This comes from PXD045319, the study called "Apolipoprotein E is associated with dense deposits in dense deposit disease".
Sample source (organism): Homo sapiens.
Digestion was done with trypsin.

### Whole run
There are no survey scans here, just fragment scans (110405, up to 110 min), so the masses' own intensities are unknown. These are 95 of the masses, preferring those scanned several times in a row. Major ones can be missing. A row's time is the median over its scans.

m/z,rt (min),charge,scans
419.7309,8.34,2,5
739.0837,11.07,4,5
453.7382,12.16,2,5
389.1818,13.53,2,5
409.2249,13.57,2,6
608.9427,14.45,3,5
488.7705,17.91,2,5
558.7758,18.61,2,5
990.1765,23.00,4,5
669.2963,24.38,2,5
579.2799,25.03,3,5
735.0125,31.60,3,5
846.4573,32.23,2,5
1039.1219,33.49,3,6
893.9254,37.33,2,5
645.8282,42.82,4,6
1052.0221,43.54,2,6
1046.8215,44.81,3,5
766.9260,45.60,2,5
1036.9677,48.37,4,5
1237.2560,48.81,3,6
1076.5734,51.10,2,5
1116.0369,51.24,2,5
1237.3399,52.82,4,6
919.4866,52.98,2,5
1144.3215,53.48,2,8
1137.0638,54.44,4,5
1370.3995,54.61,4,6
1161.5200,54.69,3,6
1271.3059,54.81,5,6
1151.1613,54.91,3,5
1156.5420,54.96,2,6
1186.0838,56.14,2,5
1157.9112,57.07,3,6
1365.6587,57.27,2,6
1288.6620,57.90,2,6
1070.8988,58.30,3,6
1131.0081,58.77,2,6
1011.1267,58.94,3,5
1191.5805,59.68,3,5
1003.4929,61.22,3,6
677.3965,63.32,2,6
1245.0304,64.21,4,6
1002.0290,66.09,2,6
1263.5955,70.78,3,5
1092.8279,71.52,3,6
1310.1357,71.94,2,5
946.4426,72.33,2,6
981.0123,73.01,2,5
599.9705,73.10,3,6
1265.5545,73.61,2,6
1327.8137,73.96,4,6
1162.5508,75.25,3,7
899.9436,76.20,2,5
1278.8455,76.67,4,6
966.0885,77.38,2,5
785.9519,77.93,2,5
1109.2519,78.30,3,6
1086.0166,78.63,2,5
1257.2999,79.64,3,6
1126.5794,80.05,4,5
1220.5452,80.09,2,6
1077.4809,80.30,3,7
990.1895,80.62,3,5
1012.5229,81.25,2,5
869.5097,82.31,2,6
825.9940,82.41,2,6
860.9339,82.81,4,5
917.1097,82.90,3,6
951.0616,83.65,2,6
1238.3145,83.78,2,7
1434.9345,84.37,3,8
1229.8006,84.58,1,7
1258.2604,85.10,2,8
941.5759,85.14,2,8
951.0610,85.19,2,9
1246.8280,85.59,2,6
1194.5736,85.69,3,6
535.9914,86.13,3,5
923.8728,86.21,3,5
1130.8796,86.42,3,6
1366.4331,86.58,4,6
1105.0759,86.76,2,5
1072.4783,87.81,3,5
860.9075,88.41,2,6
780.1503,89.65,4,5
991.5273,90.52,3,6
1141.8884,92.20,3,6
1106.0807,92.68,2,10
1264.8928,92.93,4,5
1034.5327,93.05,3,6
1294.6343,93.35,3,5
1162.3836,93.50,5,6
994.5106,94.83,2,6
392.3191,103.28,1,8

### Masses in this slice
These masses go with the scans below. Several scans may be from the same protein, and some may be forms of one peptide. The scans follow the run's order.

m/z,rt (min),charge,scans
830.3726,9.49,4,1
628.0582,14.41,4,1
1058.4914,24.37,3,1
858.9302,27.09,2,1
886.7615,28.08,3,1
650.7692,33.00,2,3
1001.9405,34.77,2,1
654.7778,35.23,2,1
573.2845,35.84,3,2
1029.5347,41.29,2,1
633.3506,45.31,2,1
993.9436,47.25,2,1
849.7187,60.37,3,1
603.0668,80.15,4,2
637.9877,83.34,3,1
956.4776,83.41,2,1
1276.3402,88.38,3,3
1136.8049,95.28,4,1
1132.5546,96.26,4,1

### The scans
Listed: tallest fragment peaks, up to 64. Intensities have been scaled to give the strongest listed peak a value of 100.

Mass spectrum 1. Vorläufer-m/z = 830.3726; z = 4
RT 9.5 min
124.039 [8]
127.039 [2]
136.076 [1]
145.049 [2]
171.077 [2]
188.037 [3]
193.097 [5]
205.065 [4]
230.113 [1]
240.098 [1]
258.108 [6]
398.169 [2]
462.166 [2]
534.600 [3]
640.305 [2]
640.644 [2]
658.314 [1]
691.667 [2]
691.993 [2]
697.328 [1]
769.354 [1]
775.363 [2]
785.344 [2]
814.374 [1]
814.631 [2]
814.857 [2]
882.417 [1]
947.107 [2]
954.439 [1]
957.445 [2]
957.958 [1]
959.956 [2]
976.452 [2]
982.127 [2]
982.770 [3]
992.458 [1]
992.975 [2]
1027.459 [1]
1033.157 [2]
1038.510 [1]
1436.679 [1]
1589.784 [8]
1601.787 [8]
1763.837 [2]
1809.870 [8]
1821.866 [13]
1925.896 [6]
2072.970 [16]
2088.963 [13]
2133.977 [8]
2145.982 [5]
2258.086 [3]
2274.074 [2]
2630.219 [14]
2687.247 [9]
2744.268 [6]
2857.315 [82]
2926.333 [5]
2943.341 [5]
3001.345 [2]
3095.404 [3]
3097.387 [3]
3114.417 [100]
Marked peaks: 1436.68 = y15, 1821.87 = y19, 959.96 = y20++, 640.31 = y20+++, 2072.97 = y22, 691.67 = y22+++, 2258.09 = y24, 2630.22 = y28, 2687.25 = y29, 2744.27 = y30, 2857.32 = y31, 982.13 = y32+++, 3001.35 = y33, 3114.42 = y34, 205.07 = b2, 462.17 = b5, 2926.33 = y32-H2O, 3097.39 = y34-NH3, 398.17 = b5-CH4SO, 814.37 = p-CH4SO++++, 171.08 = int P[Oxidation]G, 240.10 = int P[Oxidation]GS-H2O, 258.11 = int P[Oxidation]GS, 640.64 = y20+++ isotope, 814.63 = p-CH4SO++++ isotope
Best candidate: GM[Oxidation]P[Oxidation]GSP[Oxidation]GGP[Oxidation]GSDGKPGPP[Oxidation]GSQGESGRP[Oxidation]GPP[Oxidation]GPSGPR, 30% / none of these, 70%
Protein: Collagen alpha-1(III) chain (COL3A1, P02461), if the peptide is right

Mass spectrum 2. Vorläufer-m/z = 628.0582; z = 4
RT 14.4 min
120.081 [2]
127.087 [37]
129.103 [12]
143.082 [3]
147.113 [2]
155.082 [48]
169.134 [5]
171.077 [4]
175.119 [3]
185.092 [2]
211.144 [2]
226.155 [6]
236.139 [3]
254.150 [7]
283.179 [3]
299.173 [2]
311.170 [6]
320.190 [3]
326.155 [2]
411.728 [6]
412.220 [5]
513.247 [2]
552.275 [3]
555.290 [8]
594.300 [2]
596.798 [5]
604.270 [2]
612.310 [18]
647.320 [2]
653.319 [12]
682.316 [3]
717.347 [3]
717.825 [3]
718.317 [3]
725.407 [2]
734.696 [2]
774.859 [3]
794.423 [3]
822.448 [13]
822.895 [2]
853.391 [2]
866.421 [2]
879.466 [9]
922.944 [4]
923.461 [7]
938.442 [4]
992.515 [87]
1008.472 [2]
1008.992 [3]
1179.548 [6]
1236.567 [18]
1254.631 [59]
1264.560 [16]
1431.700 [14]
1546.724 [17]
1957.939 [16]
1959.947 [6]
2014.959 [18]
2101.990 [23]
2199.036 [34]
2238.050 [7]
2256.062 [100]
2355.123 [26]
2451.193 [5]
Marked peaks: 175.12 = y1, 555.29 = y5, 612.31 = y6, 822.45 = y8, 411.73 = y8++, 879.47 = y9, 992.52 = y10, 1431.70 = y15, 1546.72 = y16, 866.42 = y18++, 922.94 = y19++, 1957.94 = y20, 653.32 = y20+++, 2014.96 = y21, 2101.99 = y22, 2199.04 = y23, 2256.06 = y24, 2355.12 = y25, 155.08 = b2, 254.15 = b3, 311.17 = b4, 552.28 = b7, 2238.05 = y24-H2O, 236.14 = b3-H2O, 647.32 = b8-H2O, 682.32 = b16-NH3++, 127.09 = a2, 226.16 = a3, 283.18 = a4, 143.08 = int GP[Oxidation]-CO, 171.08 = int GP[Oxidation], 185.09 = int PS, 211.14 = int PI, 299.17 = int P[Oxidation]GK, 412.22 = int P[Oxidation]P[Oxidation]GK
Best candidate: GPVGPSGP[Oxidation]P[Oxidation]GKDGTSGHP[Oxidation]GPIGPP[Oxidation]GP[Oxidation]R, 35% / GPVGPSGP[Oxidation]P[Oxidation]GKDGTSGHP[Oxidation]GPIGP[Oxidation]P[Oxidation]GPR, 35% / none of these, 30%
The doubt is over which residue is modified.
Protein: Collagen alpha-1(III) chain (COL3A1, P02461), if the peptide is right

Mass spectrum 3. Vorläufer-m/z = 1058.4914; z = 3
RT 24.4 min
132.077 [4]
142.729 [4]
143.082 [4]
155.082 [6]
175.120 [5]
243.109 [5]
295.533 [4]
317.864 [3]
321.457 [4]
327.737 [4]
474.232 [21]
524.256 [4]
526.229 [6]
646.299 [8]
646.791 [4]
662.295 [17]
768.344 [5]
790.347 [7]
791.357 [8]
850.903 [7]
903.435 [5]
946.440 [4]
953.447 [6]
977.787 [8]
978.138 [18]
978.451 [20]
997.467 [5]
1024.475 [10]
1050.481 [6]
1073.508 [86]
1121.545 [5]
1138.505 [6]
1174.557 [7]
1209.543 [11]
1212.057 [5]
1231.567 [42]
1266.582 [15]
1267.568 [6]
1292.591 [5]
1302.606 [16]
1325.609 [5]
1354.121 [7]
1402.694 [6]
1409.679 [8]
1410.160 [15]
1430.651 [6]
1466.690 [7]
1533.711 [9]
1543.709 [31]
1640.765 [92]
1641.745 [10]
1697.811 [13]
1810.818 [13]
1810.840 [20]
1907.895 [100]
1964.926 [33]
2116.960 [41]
Marked peaks: 175.12 = y1, 474.23 = y4, 662.30 = y6, 790.35 = y7, 903.44 = y8, 1073.51 = y10, 1174.56 = y11, 1231.57 = y12, 1302.61 = y13, 1430.65 = y15, 1543.71 = y16, 1640.77 = y17, 1697.81 = y18, 1810.84 = y19, 1907.90 = y20, 1964.93 = y21, 1409.68 = y31++, 243.11 = b4, 526.23 = b7, 1138.51 = b14, 1209.54 = b15, 1266.58 = b16, 1533.71 = b19, 143.08 = int AA, 155.08 = int GP
Best candidate: GGAGP[Oxidation]P[Oxidation]GP[Oxidation]EGGKGAAGPP[Oxidation]GPP[Oxidation]GAAGTP[Oxidation]GLQGMP[Oxidation]GER, 70% / none of these, 30%
Protein: Collagen alpha-1(III) chain (COL3A1, P02461), if the peptide is right

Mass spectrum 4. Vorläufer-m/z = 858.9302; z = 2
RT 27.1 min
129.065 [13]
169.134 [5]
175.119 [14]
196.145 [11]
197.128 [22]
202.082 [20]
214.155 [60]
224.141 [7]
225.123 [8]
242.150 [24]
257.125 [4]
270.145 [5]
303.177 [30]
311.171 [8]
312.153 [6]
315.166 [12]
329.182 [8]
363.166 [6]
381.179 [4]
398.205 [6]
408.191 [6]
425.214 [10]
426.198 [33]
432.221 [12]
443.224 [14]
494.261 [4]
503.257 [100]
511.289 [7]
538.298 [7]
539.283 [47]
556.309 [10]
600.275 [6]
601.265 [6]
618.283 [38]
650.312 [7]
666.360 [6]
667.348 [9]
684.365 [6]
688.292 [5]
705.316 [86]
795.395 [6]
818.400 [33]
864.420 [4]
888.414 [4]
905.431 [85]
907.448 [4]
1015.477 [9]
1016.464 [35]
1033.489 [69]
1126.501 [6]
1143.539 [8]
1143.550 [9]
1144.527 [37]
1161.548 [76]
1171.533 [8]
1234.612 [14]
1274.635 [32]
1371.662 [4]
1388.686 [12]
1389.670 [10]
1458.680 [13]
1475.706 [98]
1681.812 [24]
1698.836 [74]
Marked peaks: 175.12 = y1, 303.18 = y2, 432.22 = y3, 503.26 = y4, 618.28 = y5, 705.32 = y6, 818.40 = y7, 905.43 = y8, 1033.49 = y9, 1161.55 = y10, 1274.64 = y11, 1388.69 = y12, 1475.71 = y13, 242.15 = b2, 329.18 = b3, 443.22 = b4, 556.31 = b5, 684.37 = b6, 600.28 = y5-H2O, 688.29 = y6-NH3, 888.41 = y8-NH3, 1015.48 = y9-H2O, 1016.46 = y9-NH3, 1143.54 = y10-H2O, 1144.53 = y10-NH3, 1458.68 = y13-NH3, 224.14 = b2-H2O, 225.12 = b2-NH3, 311.17 = b3-H2O, 312.15 = b3-NH3, 425.21 = b4-H2O, 426.20 = b4-NH3, 538.30 = b5-H2O, 539.28 = b5-NH3, 666.36 = b6-H2O, 795.40 = b7-NH3, 214.16 = a2, 202.08 = int SN, 257.13 = int QQ, 315.17 = int ISN
Best candidate: QISNLQQSISDAEQR, 99%
Protein: Keratin, type II cytoskeletal 1 (KRT1, P04264) (or a close relative), a common contaminant

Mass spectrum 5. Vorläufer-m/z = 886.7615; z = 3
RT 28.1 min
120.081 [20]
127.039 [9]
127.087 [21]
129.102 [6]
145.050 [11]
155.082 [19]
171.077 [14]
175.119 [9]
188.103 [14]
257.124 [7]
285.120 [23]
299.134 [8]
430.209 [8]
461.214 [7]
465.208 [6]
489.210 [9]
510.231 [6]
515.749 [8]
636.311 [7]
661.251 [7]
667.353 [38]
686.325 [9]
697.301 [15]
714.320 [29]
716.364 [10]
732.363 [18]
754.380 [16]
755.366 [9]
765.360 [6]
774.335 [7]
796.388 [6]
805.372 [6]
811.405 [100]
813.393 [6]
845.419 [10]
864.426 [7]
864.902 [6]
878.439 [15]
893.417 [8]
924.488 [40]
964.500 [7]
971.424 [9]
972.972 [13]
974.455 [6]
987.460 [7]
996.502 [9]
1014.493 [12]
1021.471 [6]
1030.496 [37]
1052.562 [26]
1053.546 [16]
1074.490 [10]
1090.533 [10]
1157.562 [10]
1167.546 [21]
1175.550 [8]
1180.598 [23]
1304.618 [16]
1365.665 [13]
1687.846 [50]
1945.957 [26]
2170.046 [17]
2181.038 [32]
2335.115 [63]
Marked peaks: 175.12 = y1, 667.35 = y7, 754.38 = y8, 811.41 = y9, 924.49 = y10, 1052.56 = y12, 1180.60 = y13, 1365.67 = y15, 1687.85 = y19, 972.97 = y22++, 2170.05 = y25, 489.21 = b5, 714.32 = b8, 971.42 = b11, 697.30 = b8-NH3, 461.21 = a5, 686.33 = a8, 127.09 = int PG-CO, 155.08 = int PG, 171.08 = int P[Oxidation]G, 257.12 = int QQ, 285.12 = int P[Oxidation]GN, 299.13 = int GAP[Oxidation]G, 510.23 = int P[Oxidation]GNPGA, 120.08 = F immonium
Best candidate: GFP[Oxidation]GNPGAP[Oxidation]GSPGPAGQQGAIGSP[Oxidation]GPAGPR, 35% / none of these, 65%
Protein: Collagen alpha-1(III) chain (COL3A1, P02461), if the peptide is right

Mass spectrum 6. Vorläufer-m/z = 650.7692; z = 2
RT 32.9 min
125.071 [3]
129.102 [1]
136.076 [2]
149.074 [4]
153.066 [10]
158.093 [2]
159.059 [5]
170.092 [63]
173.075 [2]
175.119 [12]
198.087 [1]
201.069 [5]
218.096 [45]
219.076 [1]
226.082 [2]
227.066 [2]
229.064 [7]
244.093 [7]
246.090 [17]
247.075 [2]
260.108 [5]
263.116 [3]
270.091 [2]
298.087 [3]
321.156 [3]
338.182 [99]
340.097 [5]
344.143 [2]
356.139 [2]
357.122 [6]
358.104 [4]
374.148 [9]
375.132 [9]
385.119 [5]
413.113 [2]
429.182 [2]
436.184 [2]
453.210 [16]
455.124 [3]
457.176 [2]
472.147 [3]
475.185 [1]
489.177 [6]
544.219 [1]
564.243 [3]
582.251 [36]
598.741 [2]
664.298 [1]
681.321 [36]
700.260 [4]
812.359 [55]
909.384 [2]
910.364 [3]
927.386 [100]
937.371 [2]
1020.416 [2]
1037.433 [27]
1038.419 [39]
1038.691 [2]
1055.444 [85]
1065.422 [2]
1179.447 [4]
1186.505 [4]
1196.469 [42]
Marked peaks: 175.12 = y1, 338.18 = y2, 453.21 = y3, 582.25 = y4, 681.32 = y5, 812.36 = y6, 927.39 = y7, 1055.44 = y8, 246.09 = b2, 374.15 = b3, 489.18 = b4, 158.09 = y1-NH3, 321.16 = y2-NH3, 436.18 = y3-NH3, 564.24 = y4-H2O, 664.30 = y5-NH3, 909.38 = y7-H2O, 910.36 = y7-NH3, 1037.43 = y8-H2O, 1038.42 = y8-NH3, 229.06 = b2-NH3, 356.14 = b3-H2O, 357.12 = b3-NH3, 472.15 = b4-NH3, 218.10 = a2, 244.09 = int QD, 247.08 = int DM, 260.11 = int MQ, 344.14 = int VED, 375.13 = int MQD, 475.19 = int DMVE, 136.08 = Y immonium
Best candidate: NMQDMVEDYR, 99%
Protein: Keratin, type II cytoskeletal 1 (KRT1, P04264) (or a close relative), a common contaminant

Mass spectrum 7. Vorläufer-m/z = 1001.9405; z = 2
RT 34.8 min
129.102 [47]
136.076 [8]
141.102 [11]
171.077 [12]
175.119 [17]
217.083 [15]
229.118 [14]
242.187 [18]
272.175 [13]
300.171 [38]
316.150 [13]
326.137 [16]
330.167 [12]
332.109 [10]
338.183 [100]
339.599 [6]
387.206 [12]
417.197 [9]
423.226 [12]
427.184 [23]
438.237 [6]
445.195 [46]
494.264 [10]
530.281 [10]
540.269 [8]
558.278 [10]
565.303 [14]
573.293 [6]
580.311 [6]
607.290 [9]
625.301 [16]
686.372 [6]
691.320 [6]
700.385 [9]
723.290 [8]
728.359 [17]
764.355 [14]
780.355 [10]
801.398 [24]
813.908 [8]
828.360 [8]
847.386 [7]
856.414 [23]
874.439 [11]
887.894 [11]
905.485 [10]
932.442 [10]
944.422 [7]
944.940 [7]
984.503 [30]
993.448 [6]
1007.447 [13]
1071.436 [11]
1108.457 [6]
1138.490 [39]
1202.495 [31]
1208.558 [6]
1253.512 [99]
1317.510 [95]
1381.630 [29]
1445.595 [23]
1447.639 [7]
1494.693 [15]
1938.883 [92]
Marked peaks: 175.12 = y1, 338.18 = y2, 828.36 = y6, 1071.44 = y8, 1202.50 = y9, 1317.51 = y10, 1445.60 = y11, 887.89 = y14++, 229.12 = b2, 316.15 = b3, 445.20 = b4, 558.28 = b5, 686.37 = b6, 801.40 = b7, 932.44 = b8, 764.36 = y6-CH4SO, 1007.45 = y8-CH4SO, 1138.49 = y9-CH4SO, 1253.51 = y10-CH4SO, 1494.69 = y12-CH4SO, 427.18 = b4-H2O, 540.27 = b5-H2O, 417.20 = a4, 530.28 = a5, 330.17 = int SEL, 332.11 = int DSE, 136.08 = Y immonium
Best candidate: LDSELKN[Deamidated]MQDM[Oxidation]VEDYR, 99%
Protein: Keratin, type II cytoskeletal 1 (KRT1, P04264) (or a close relative), a common contaminant

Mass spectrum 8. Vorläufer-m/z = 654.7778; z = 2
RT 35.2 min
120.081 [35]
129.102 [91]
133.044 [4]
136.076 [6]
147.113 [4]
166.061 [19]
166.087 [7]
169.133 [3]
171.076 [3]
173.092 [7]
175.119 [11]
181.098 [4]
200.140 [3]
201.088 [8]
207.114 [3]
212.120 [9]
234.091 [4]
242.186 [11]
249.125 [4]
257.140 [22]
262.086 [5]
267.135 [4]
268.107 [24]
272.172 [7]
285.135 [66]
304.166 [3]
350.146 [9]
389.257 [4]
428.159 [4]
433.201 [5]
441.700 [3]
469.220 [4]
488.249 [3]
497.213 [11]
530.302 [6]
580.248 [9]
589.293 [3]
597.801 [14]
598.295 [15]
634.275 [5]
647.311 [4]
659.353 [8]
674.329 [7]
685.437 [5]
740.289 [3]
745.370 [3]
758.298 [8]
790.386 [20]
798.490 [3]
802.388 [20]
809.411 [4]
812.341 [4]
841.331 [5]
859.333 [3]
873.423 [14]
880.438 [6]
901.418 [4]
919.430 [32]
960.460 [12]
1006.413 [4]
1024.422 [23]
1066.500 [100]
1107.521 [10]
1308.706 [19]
Marked peaks: 166.09 = y1, 267.14 = y2, 812.34 = y6, 1024.42 = y8, 285.14 = b2, 497.21 = b4, 634.28 = b5, 441.70 = b7++, 249.13 = y2-H2O, 1006.41 = y8-H2O, 257.14 = a2, 469.22 = a4, 350.15 = int HPD, 758.30 = int PDHFTC[Carbamidomethyl], 120.08 = F immonium, 133.04 = C(cam) immonium
Best candidate: FHPDHFTC[Carbamidomethyl]TF, 99%
Protein: Transforming growth factor beta-1-induced transcript 1 protein (TGFB1I1, O43294)

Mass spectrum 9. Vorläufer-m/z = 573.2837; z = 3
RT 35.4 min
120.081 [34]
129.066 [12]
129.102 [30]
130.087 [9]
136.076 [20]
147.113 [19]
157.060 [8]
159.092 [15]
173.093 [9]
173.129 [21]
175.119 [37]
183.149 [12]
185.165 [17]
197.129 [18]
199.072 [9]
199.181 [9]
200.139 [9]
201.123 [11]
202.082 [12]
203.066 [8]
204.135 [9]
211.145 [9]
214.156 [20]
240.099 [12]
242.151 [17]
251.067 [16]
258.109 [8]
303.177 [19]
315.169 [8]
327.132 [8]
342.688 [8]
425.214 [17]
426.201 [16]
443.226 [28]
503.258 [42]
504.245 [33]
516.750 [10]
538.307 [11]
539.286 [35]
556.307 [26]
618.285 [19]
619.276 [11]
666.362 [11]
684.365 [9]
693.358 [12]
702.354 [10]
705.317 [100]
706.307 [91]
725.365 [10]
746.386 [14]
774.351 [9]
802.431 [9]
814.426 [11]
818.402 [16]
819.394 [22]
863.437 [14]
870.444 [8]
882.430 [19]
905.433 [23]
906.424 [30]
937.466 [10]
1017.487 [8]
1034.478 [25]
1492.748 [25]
Compared with scan 4, this peptide measures about 0.98 Da heavier. Recurring here: scan 4's b6, y1, y2, y4, y5, y6, y7 and y8. Shifted by that mass: scan 4's y9 to 1034.48.
Marked peaks: 175.12 = y1, 303.18 = y2, 503.26 = y4, 618.29 = y5, 705.32 = y6, 818.40 = y7, 905.43 = y8, 1034.48 = y9, 242.15 = b2, 443.23 = b4, 556.31 = b5, 684.37 = b6, 425.21 = b4-H2O, 426.20 = b4-NH3, 539.29 = b5-NH3, 666.36 = b6-H2O, 882.43 = b8-H2O, 214.16 = a2, 173.13 = int IS-CO, 201.12 = int IS, 202.08 = int SN, 203.07 = int SD, 258.11 = int QQ[Deamidated], 315.17 = int ISN
Best candidate: QISNLQQ[Deamidated]SISDAEQR, 80% / QISNLQQSISDAEQ[Deamidated]R, 10%
The doubt is over which residue is modified.
Protein: Keratin, type II cytoskeletal 1 (KRT1, P04264) (or a close relative), a common contaminant

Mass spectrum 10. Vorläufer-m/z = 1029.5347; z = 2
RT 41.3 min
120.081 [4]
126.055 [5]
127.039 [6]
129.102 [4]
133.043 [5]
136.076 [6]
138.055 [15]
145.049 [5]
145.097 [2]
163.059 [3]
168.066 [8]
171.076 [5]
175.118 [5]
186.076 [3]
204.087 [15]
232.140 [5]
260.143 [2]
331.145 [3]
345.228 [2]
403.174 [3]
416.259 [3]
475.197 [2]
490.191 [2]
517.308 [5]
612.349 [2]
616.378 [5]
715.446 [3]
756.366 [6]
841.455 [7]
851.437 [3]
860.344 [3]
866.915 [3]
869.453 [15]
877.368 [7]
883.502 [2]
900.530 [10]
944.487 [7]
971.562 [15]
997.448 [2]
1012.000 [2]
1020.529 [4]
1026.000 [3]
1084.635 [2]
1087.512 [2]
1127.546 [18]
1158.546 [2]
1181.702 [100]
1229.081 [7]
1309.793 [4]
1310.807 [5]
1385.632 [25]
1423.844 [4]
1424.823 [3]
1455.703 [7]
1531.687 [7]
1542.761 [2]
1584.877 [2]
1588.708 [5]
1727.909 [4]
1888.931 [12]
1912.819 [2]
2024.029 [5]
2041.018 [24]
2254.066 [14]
Marked peaks: 175.12 = y1, 232.14 = y2, 345.23 = y3, 416.26 = y4, 517.31 = y5, 616.38 = y6, 715.45 = y7, 900.53 = y9, 971.56 = y10, 1084.64 = y11, 1181.70 = y12, 1309.79 = y13, 1423.84 = y14, 1727.91 = y17, 944.49 = y18++, 331.15 = b3, 475.20 = b5, 877.37 = b8, 1087.51 = b10, 1158.55 = b11, 883.50 = y9-NH3, 860.34 = b8-NH3, 1020.53 = p-H2O++, 403.17 = int C[Carbamidomethyl]NK, 133.04 = C(cam) immonium, 1310.81 = y13 isotope
Best candidate: GLC[Carbamidomethyl]GSC[Carbamidomethyl]NKPIAGQVVTALGR, 99%
Protein: Transforming growth factor beta-1-induced transcript 1 protein (TGFB1I1, O43294)

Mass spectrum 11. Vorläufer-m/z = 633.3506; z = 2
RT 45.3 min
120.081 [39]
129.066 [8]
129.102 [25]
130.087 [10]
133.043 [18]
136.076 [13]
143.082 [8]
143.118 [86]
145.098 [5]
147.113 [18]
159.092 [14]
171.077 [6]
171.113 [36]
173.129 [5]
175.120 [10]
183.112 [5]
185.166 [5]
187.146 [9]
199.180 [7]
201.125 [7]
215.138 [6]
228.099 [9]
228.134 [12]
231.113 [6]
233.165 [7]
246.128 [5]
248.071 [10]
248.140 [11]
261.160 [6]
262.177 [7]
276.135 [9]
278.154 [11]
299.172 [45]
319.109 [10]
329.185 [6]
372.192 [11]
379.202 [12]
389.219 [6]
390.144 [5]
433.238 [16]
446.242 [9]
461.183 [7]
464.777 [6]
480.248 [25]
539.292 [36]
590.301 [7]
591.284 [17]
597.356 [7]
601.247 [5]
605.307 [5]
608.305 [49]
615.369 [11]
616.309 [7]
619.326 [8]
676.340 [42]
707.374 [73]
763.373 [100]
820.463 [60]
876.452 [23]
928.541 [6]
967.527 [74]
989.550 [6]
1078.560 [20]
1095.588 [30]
Marked peaks: 147.11 = y1, 278.15 = y2, 379.20 = y3, 480.25 = y4, 608.31 = y5, 707.37 = y6, 820.46 = y7, 967.53 = y8, 1095.59 = y9, 171.11 = b2, 299.17 = b3, 446.24 = b4, 129.10 = y1-H2O, 130.09 = y1-NH3, 590.30 = y5-H2O, 591.28 = y5-NH3, 1078.56 = y9-NH3, 539.29 = y9-H2O++, 143.12 = a2, 228.13 = int VQ, 233.17 = int FL-CO, 248.14 = int QF-CO, 261.16 = int FL, 276.14 = int QF, 329.19 = int VQT, 389.22 = int QFL, 120.08 = F immonium
Best candidate: AVQFLVQTTMK, 99%
Protein: Podocin (NPHS2, Q9NP85)

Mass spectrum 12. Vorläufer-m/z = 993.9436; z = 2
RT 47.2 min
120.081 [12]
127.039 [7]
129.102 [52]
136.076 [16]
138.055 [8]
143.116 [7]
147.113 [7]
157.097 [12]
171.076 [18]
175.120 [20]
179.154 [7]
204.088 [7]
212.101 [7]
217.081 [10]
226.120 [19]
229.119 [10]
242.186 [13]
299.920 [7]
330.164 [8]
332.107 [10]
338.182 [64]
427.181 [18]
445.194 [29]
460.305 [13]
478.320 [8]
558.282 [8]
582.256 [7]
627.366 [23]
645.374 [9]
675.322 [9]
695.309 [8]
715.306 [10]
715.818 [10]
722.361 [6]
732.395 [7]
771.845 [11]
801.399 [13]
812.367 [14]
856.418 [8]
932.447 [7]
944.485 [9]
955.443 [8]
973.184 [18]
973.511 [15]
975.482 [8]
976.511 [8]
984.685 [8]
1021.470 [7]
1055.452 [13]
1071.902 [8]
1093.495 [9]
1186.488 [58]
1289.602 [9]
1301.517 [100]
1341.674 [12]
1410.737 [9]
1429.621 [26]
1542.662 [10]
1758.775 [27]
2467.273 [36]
Compared with scan 7, the neutral mass is about 15.99 Da lighter. Shared peaks include that scan's b2, b4, b5, b7, b8, y1 and y2. Shifted by that mass: scan 7's y6 to 812.37, y8 to 1055.45, y9 to 1186.49, y10 to 1301.52, y11 to 1429.62.
Marked peaks: 175.12 = y1, 338.18 = y2, 582.26 = y4, 812.37 = y6, 1055.45 = y8, 1186.49 = y9, 1301.52 = y10, 1429.62 = y11, 715.31 = y11++, 1542.66 = y12, 771.85 = y12++, 1758.78 = y14, 229.12 = b2, 445.19 = b4, 558.28 = b5, 801.40 = b7, 932.45 = b8, 427.18 = b4-H2O, 217.08 = int SE, 242.19 = int LK, 330.16 = int SEL, 332.11 = int DSE, 136.08 = Y immonium
Best candidate: LDSELKN[Deamidated]MQDMVEDYR, 99%
Protein: Keratin, type II cytoskeletal 1 (KRT1, P04264) (or a close relative), a common contaminant

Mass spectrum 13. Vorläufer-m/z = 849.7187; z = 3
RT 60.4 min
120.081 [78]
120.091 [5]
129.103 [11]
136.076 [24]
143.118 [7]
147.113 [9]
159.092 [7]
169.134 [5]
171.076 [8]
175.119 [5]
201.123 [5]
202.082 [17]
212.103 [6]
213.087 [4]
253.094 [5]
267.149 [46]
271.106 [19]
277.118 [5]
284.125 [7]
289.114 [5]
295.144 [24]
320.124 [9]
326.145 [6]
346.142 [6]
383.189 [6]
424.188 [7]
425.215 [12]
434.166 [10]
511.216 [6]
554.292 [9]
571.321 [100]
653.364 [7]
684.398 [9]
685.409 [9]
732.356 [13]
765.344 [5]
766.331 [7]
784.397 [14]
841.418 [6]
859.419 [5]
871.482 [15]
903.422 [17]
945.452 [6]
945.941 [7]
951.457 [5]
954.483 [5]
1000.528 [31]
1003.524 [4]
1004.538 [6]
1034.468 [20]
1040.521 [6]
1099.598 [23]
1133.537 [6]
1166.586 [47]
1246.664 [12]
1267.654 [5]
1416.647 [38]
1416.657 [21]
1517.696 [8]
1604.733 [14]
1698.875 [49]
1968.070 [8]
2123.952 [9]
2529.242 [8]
Marked peaks: none made
Best candidate: unidentified

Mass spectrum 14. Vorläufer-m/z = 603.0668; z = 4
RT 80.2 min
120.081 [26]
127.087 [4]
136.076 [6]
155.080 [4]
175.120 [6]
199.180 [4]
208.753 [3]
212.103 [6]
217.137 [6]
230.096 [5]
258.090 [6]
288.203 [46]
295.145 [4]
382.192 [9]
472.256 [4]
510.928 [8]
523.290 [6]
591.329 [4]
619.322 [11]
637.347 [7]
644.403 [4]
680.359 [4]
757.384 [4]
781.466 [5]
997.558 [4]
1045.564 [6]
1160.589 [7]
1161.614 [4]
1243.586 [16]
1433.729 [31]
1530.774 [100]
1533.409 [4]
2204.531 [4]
Marked peaks: 175.12 = y1, 288.20 = y2, 644.40 = y5, 781.47 = y6, 1045.56 = y8, 523.29 = y8++, 1160.59 = y9, 637.35 = y10++, 1433.73 = y11, 1530.77 = y12, 510.93 = y12+++, 155.08 = b2, 212.10 = b3, 472.26 = b5, 619.32 = b6, 757.38 = y12-NH3++, 127.09 = a2, 591.33 = a6, 230.10 = int PC[Carbamidomethyl]-CO, 258.09 = int PC[Carbamidomethyl], 295.15 = int FF, 120.08 = F immonium, 136.08 = Y immonium
Best candidate: GPGLFFFLPC[Carbamidomethyl]LDTYHK[Methyl]VDLR, 75% / GPGLFFFLPC[Carbamidomethyl]LDTYHKVD[Methyl]LR, 15%
The doubt is over which residue is modified.
Protein: Podocin (NPHS2, Q9NP85)

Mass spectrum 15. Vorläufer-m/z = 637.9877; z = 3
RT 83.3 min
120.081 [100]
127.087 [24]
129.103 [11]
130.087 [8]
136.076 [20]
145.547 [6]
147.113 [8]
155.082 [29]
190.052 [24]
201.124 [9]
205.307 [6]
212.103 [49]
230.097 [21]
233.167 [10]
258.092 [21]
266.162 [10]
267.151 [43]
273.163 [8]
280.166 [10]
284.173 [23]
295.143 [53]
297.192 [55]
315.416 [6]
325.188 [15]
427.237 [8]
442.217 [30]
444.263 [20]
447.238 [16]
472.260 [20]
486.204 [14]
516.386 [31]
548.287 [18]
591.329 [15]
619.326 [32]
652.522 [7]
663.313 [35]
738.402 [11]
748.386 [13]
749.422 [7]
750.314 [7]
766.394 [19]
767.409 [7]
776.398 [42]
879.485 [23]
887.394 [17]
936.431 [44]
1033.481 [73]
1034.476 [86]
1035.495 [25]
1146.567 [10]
Marked peaks: 147.11 = y1, 284.17 = y2, 447.24 = y3, 548.29 = y4, 663.31 = y5, 776.40 = y6, 936.43 = y7, 1033.48 = y8, 1146.57 = y9, 155.08 = b2, 212.10 = b3, 325.19 = b4, 472.26 = b5, 619.33 = b6, 766.39 = b7, 879.49 = b8, 129.10 = y1-H2O, 130.09 = y1-NH3, 266.16 = y2-H2O, 748.39 = b7-H2O, 127.09 = a2, 297.19 = a4, 444.26 = a5, 591.33 = a6, 738.40 = a7, 230.10 = int PC[Carbamidomethyl]-CO, 258.09 = int PC[Carbamidomethyl], 267.15 = int FF-CO, 295.14 = int FF, 442.22 = int FFF, 486.20 = int PC[Carbamidomethyl]LD, 750.31 = int PC[Carbamidomethyl]LDTY, 120.08 = F immonium, 136.08 = Y immonium, 1034.48 = y8 isotope
Best candidate: GPGLFFFLPC[Carbamidomethyl]LDTYHK, 98%
Protein: Podocin (NPHS2, Q9NP85)

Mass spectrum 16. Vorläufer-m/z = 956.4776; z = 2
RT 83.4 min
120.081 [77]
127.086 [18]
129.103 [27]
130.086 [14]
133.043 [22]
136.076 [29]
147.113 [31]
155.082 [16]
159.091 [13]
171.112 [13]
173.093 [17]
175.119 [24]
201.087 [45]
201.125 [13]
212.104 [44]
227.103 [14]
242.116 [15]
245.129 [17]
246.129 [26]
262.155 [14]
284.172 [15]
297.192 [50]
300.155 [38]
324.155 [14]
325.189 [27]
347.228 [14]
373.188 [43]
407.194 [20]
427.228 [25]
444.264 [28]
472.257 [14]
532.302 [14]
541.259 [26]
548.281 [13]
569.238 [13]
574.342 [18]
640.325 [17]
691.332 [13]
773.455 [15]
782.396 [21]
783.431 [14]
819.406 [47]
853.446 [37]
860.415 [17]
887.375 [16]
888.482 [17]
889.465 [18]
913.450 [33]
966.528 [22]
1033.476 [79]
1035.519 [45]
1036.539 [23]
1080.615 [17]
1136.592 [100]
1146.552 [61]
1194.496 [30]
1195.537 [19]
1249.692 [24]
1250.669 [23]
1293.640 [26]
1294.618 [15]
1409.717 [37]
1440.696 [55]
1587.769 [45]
The same neutral mass as scan 15, at another charge and at about the same time. Shared peaks include scan 15's b3, b4, b5, y1, y2, y4, y8 and y9.
Marked peaks: 147.11 = y1, 284.17 = y2, 548.28 = y4, 1033.48 = y8, 1146.55 = y9, 1293.64 = y10, 1440.70 = y11, 1587.77 = y12, 155.08 = b2, 212.10 = b3, 325.19 = b4, 472.26 = b5, 129.10 = y1-H2O, 130.09 = y1-NH3, 127.09 = a2, 297.19 = a4, 444.26 = a5, 120.08 = F immonium, 133.04 = C(cam) immonium, 136.08 = Y immonium
Best candidate: GPGLFFFLPC[Carbamidomethyl]LDTYHK, 99%
Protein: Podocin (NPHS2, Q9NP85)

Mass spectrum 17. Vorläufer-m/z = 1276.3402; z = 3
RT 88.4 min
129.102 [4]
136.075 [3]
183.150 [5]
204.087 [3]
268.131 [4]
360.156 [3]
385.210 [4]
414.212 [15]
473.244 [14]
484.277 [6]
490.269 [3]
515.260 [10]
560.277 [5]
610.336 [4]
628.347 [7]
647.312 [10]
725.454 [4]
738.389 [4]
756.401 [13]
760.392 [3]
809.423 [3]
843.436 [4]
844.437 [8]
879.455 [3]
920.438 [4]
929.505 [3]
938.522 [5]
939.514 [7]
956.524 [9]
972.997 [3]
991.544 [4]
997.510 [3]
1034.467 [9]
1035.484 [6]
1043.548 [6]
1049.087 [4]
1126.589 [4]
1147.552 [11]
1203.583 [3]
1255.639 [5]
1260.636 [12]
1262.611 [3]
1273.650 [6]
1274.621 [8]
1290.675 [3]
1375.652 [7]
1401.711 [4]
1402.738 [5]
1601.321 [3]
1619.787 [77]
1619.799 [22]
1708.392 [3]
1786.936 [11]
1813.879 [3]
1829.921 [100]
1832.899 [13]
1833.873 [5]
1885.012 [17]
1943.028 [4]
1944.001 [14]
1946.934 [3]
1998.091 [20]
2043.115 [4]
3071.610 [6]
Marked peaks: 473.24 = y4, 560.28 = y5, 647.31 = y6, 760.39 = y7, 920.44 = y8, 1034.47 = y9, 1147.55 = y10, 1260.64 = y11, 1375.65 = y12, 1619.79 = y14, 1829.92 = y16, 1943.03 = y17, 3071.61 = y28, 414.21 = b3, 515.26 = b4, 628.35 = b5, 756.40 = b6, 843.44 = b7, 956.52 = b8, 1043.55 = b9, 1273.65 = b11, 1885.01 = b17, 1998.09 = b18, 610.34 = b5-H2O, 738.39 = b6-H2O, 938.52 = b8-H2O, 1126.59 = b10-H2O, 1255.64 = b11-H2O, 360.16 = int PFD, 385.21 = int PSTV, 484.28 = int PSTVV, 136.08 = Y immonium
Best candidate: YLHTLQSLSTEKPSTVVLPLPFDLLNC[Carbamidomethyl]LSSPSNR, 99%
Protein: Podocin (NPHS2, Q9NP85)

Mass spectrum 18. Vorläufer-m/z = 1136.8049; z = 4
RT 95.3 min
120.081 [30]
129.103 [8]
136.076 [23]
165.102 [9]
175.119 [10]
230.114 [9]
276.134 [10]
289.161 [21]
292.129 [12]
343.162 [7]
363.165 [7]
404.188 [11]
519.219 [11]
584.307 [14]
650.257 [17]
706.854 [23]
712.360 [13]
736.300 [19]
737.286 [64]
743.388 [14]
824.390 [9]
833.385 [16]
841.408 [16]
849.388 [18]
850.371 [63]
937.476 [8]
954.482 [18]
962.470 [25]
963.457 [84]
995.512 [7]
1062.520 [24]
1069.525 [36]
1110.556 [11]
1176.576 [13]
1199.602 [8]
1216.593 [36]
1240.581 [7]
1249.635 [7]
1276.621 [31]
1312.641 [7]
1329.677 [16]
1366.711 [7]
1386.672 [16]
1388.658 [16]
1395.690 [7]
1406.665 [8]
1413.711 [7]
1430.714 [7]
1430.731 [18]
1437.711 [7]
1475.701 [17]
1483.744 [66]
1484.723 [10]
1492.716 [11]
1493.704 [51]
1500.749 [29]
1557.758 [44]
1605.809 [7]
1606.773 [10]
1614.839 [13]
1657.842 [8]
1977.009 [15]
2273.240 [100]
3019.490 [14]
Marked peaks: 175.12 = y1, 289.16 = y2, 404.19 = y3, 519.22 = y4, 650.26 = y5, 737.29 = y6, 850.37 = y7, 963.46 = y8, 1062.52 = y9, 1176.58 = y10, 1406.67 = y12, 1493.70 = y13, 1606.77 = y14, 1557.76 = y27++, 343.16 = b3, 584.31 = b5, 712.36 = b6, 841.41 = b7, 954.48 = b8, 1069.53 = b9, 1216.59 = b10, 1329.68 = b11, 1430.71 = b12, 1614.84 = b14, 1977.01 = b17, 1388.66 = y12-H2O, 1475.70 = y13-H2O, 824.39 = b7-NH3, 937.48 = b8-NH3, 1312.64 = b11-NH3, 1413.71 = b12-NH3, 1483.74 = b13-H2O, 1484.72 = b13-NH3, 230.11 = int QT, 292.13 = int YQ, 363.17 = int YQA, 120.08 = F immonium, 136.08 = Y immonium
Best candidate: LDNLQQEIDFLTALYQAELSQM[Oxidation]QTQISETNVILSMDN[Deamidated]NR, 95%
Protein: Keratin, type II cytoskeletal 1 (KRT1, P04264) (or a close relative), a common contaminant

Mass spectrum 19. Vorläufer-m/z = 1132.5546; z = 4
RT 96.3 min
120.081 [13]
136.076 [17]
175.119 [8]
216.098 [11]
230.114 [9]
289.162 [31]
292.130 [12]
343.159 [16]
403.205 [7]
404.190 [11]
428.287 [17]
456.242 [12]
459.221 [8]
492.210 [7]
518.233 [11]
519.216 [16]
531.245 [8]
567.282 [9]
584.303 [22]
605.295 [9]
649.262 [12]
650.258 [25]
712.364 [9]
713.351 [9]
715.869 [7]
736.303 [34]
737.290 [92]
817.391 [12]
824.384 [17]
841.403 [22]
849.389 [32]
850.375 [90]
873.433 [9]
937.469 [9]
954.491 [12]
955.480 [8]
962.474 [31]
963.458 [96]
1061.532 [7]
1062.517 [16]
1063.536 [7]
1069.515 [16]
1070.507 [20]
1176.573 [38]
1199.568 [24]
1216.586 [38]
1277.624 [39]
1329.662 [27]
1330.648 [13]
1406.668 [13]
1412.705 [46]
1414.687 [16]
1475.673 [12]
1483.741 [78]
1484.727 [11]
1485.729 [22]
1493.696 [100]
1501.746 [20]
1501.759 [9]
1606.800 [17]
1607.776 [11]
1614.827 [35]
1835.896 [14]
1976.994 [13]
Compared with scan 18, the neutral mass is about 17.00 Da lighter. Recurring here: that scan's b8, b9, b10, b11, b14, b17, y1 and y2.
Marked peaks: 175.12 = y1, 289.16 = y2, 403.21 = y3, 518.23 = y4, 649.26 = y5, 736.30 = y6, 849.39 = y7, 962.47 = y8, 1061.53 = y9, 343.16 = b3, 456.24 = b4, 584.30 = b5, 712.36 = b6, 841.40 = b7, 954.49 = b8, 1069.52 = b9, 1216.59 = b10, 1329.66 = b11, 1501.76 = b13, 1614.83 = b14, 1976.99 = b17, 1475.67 = y13-NH3, 567.28 = b5-NH3, 824.38 = b7-NH3, 937.47 = b8-NH3, 1199.57 = b10-NH3, 1412.71 = b12-H2O, 1483.74 = b13-H2O, 1484.73 = b13-NH3, 216.10 = int SQ, 230.11 = int QT, 292.13 = int YQ, 492.21 = int YQAE, 120.08 = F immonium, 136.08 = Y immonium
Best candidate: LDNLQQEIDFLTALYQAELSQMQTQISETNVILSMDNNR, 99%
Protein: Keratin, type II cytoskeletal 1 (KRT1, P04264) (or a close relative), a common contaminant

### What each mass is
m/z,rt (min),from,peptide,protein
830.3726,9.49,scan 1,GM[Oxidation]P[Oxidation]GSP[Oxidation]GGP[Oxidation]GSDGKPGPP[Oxidation]GSQGESGRP[Oxidation]GPP[Oxidation]GPSGPR (only a guess),"COL3A1, if the peptide is right"
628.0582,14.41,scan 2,GPVGPSGP[Oxidation]P[Oxidation]GKDGTSGHP[Oxidation]GPIGPP[Oxidation]GP[Oxidation]R (only a guess),"COL3A1, if the peptide is right"
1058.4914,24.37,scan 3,GGAGP[Oxidation]P[Oxidation]GP[Oxidation]EGGKGAAGPP[Oxidation]GPP[Oxidation]GAAGTP[Oxidation]GLQGMP[Oxidation]GER (uncertain),"COL3A1, if the peptide is right"
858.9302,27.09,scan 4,QISNLQQSISDAEQR,"KRT1 (or a close relative), a contaminant"
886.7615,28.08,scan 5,GFP[Oxidation]GNPGAP[Oxidation]GSPGPAGQQGAIGSP[Oxidation]GPAGPR (only a guess),"COL3A1, if the peptide is right"
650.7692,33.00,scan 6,NMQDMVEDYR,"KRT1 (or a close relative), a contaminant"
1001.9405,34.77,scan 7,LDSELKN[Deamidated]MQDM[Oxidation]VEDYR,"KRT1 (or a close relative), a contaminant"
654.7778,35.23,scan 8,FHPDHFTC[Carbamidomethyl]TF,TGFB1I1
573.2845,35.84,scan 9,QISNLQQ[Deamidated]SISDAEQR (site uncertain),"KRT1 (or a close relative), a contaminant"
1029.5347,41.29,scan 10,GLC[Carbamidomethyl]GSC[Carbamidomethyl]NKPIAGQVVTALGR,TGFB1I1
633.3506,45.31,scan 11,AVQFLVQTTMK,NPHS2
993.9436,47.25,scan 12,LDSELKN[Deamidated]MQDMVEDYR,"KRT1 (or a close relative), a contaminant"
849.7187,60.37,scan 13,unknown,-
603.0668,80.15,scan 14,GPGLFFFLPC[Carbamidomethyl]LDTYHK[Methyl]VDLR (site uncertain),NPHS2
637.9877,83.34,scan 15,GPGLFFFLPC[Carbamidomethyl]LDTYHK,NPHS2
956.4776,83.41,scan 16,GPGLFFFLPC[Carbamidomethyl]LDTYHK,NPHS2
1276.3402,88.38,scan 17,YLHTLQSLSTEKPSTVVLPLPFDLLNC[Carbamidomethyl]LSSPSNR,NPHS2
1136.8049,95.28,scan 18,LDNLQQEIDFLTALYQAELSQM[Oxidation]QTQISETNVILSMDN[Deamidated]NR,"KRT1 (or a close relative), a contaminant"
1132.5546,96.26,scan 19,LDNLQQEIDFLTALYQAELSQMQTQISETNVILSMDNNR,"KRT1 (or a close relative), a contaminant"

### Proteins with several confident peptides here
- Scans 4, 6, 7, 9, 12, 18 and 19: 4 peptides of Keratin, type II cytoskeletal 1 (KRT1, P04264), a common contaminant. These scans cover residues 252-267, 305-343 and 418-432 of its 644 residues.
- Scans 8 and 10: 2 peptides of Transforming growth factor beta-1-induced transcript 1 protein (TGFB1I1, O43294). These scans cover residues 226-245 and 424-433 of its 461 residues.
- Scans 11, 14, 15, 16 and 17: 4 peptides of Podocin (NPHS2, Q9NP85). These scans cover residues 149-168, 213-223 and 323-356 of its 383 residues.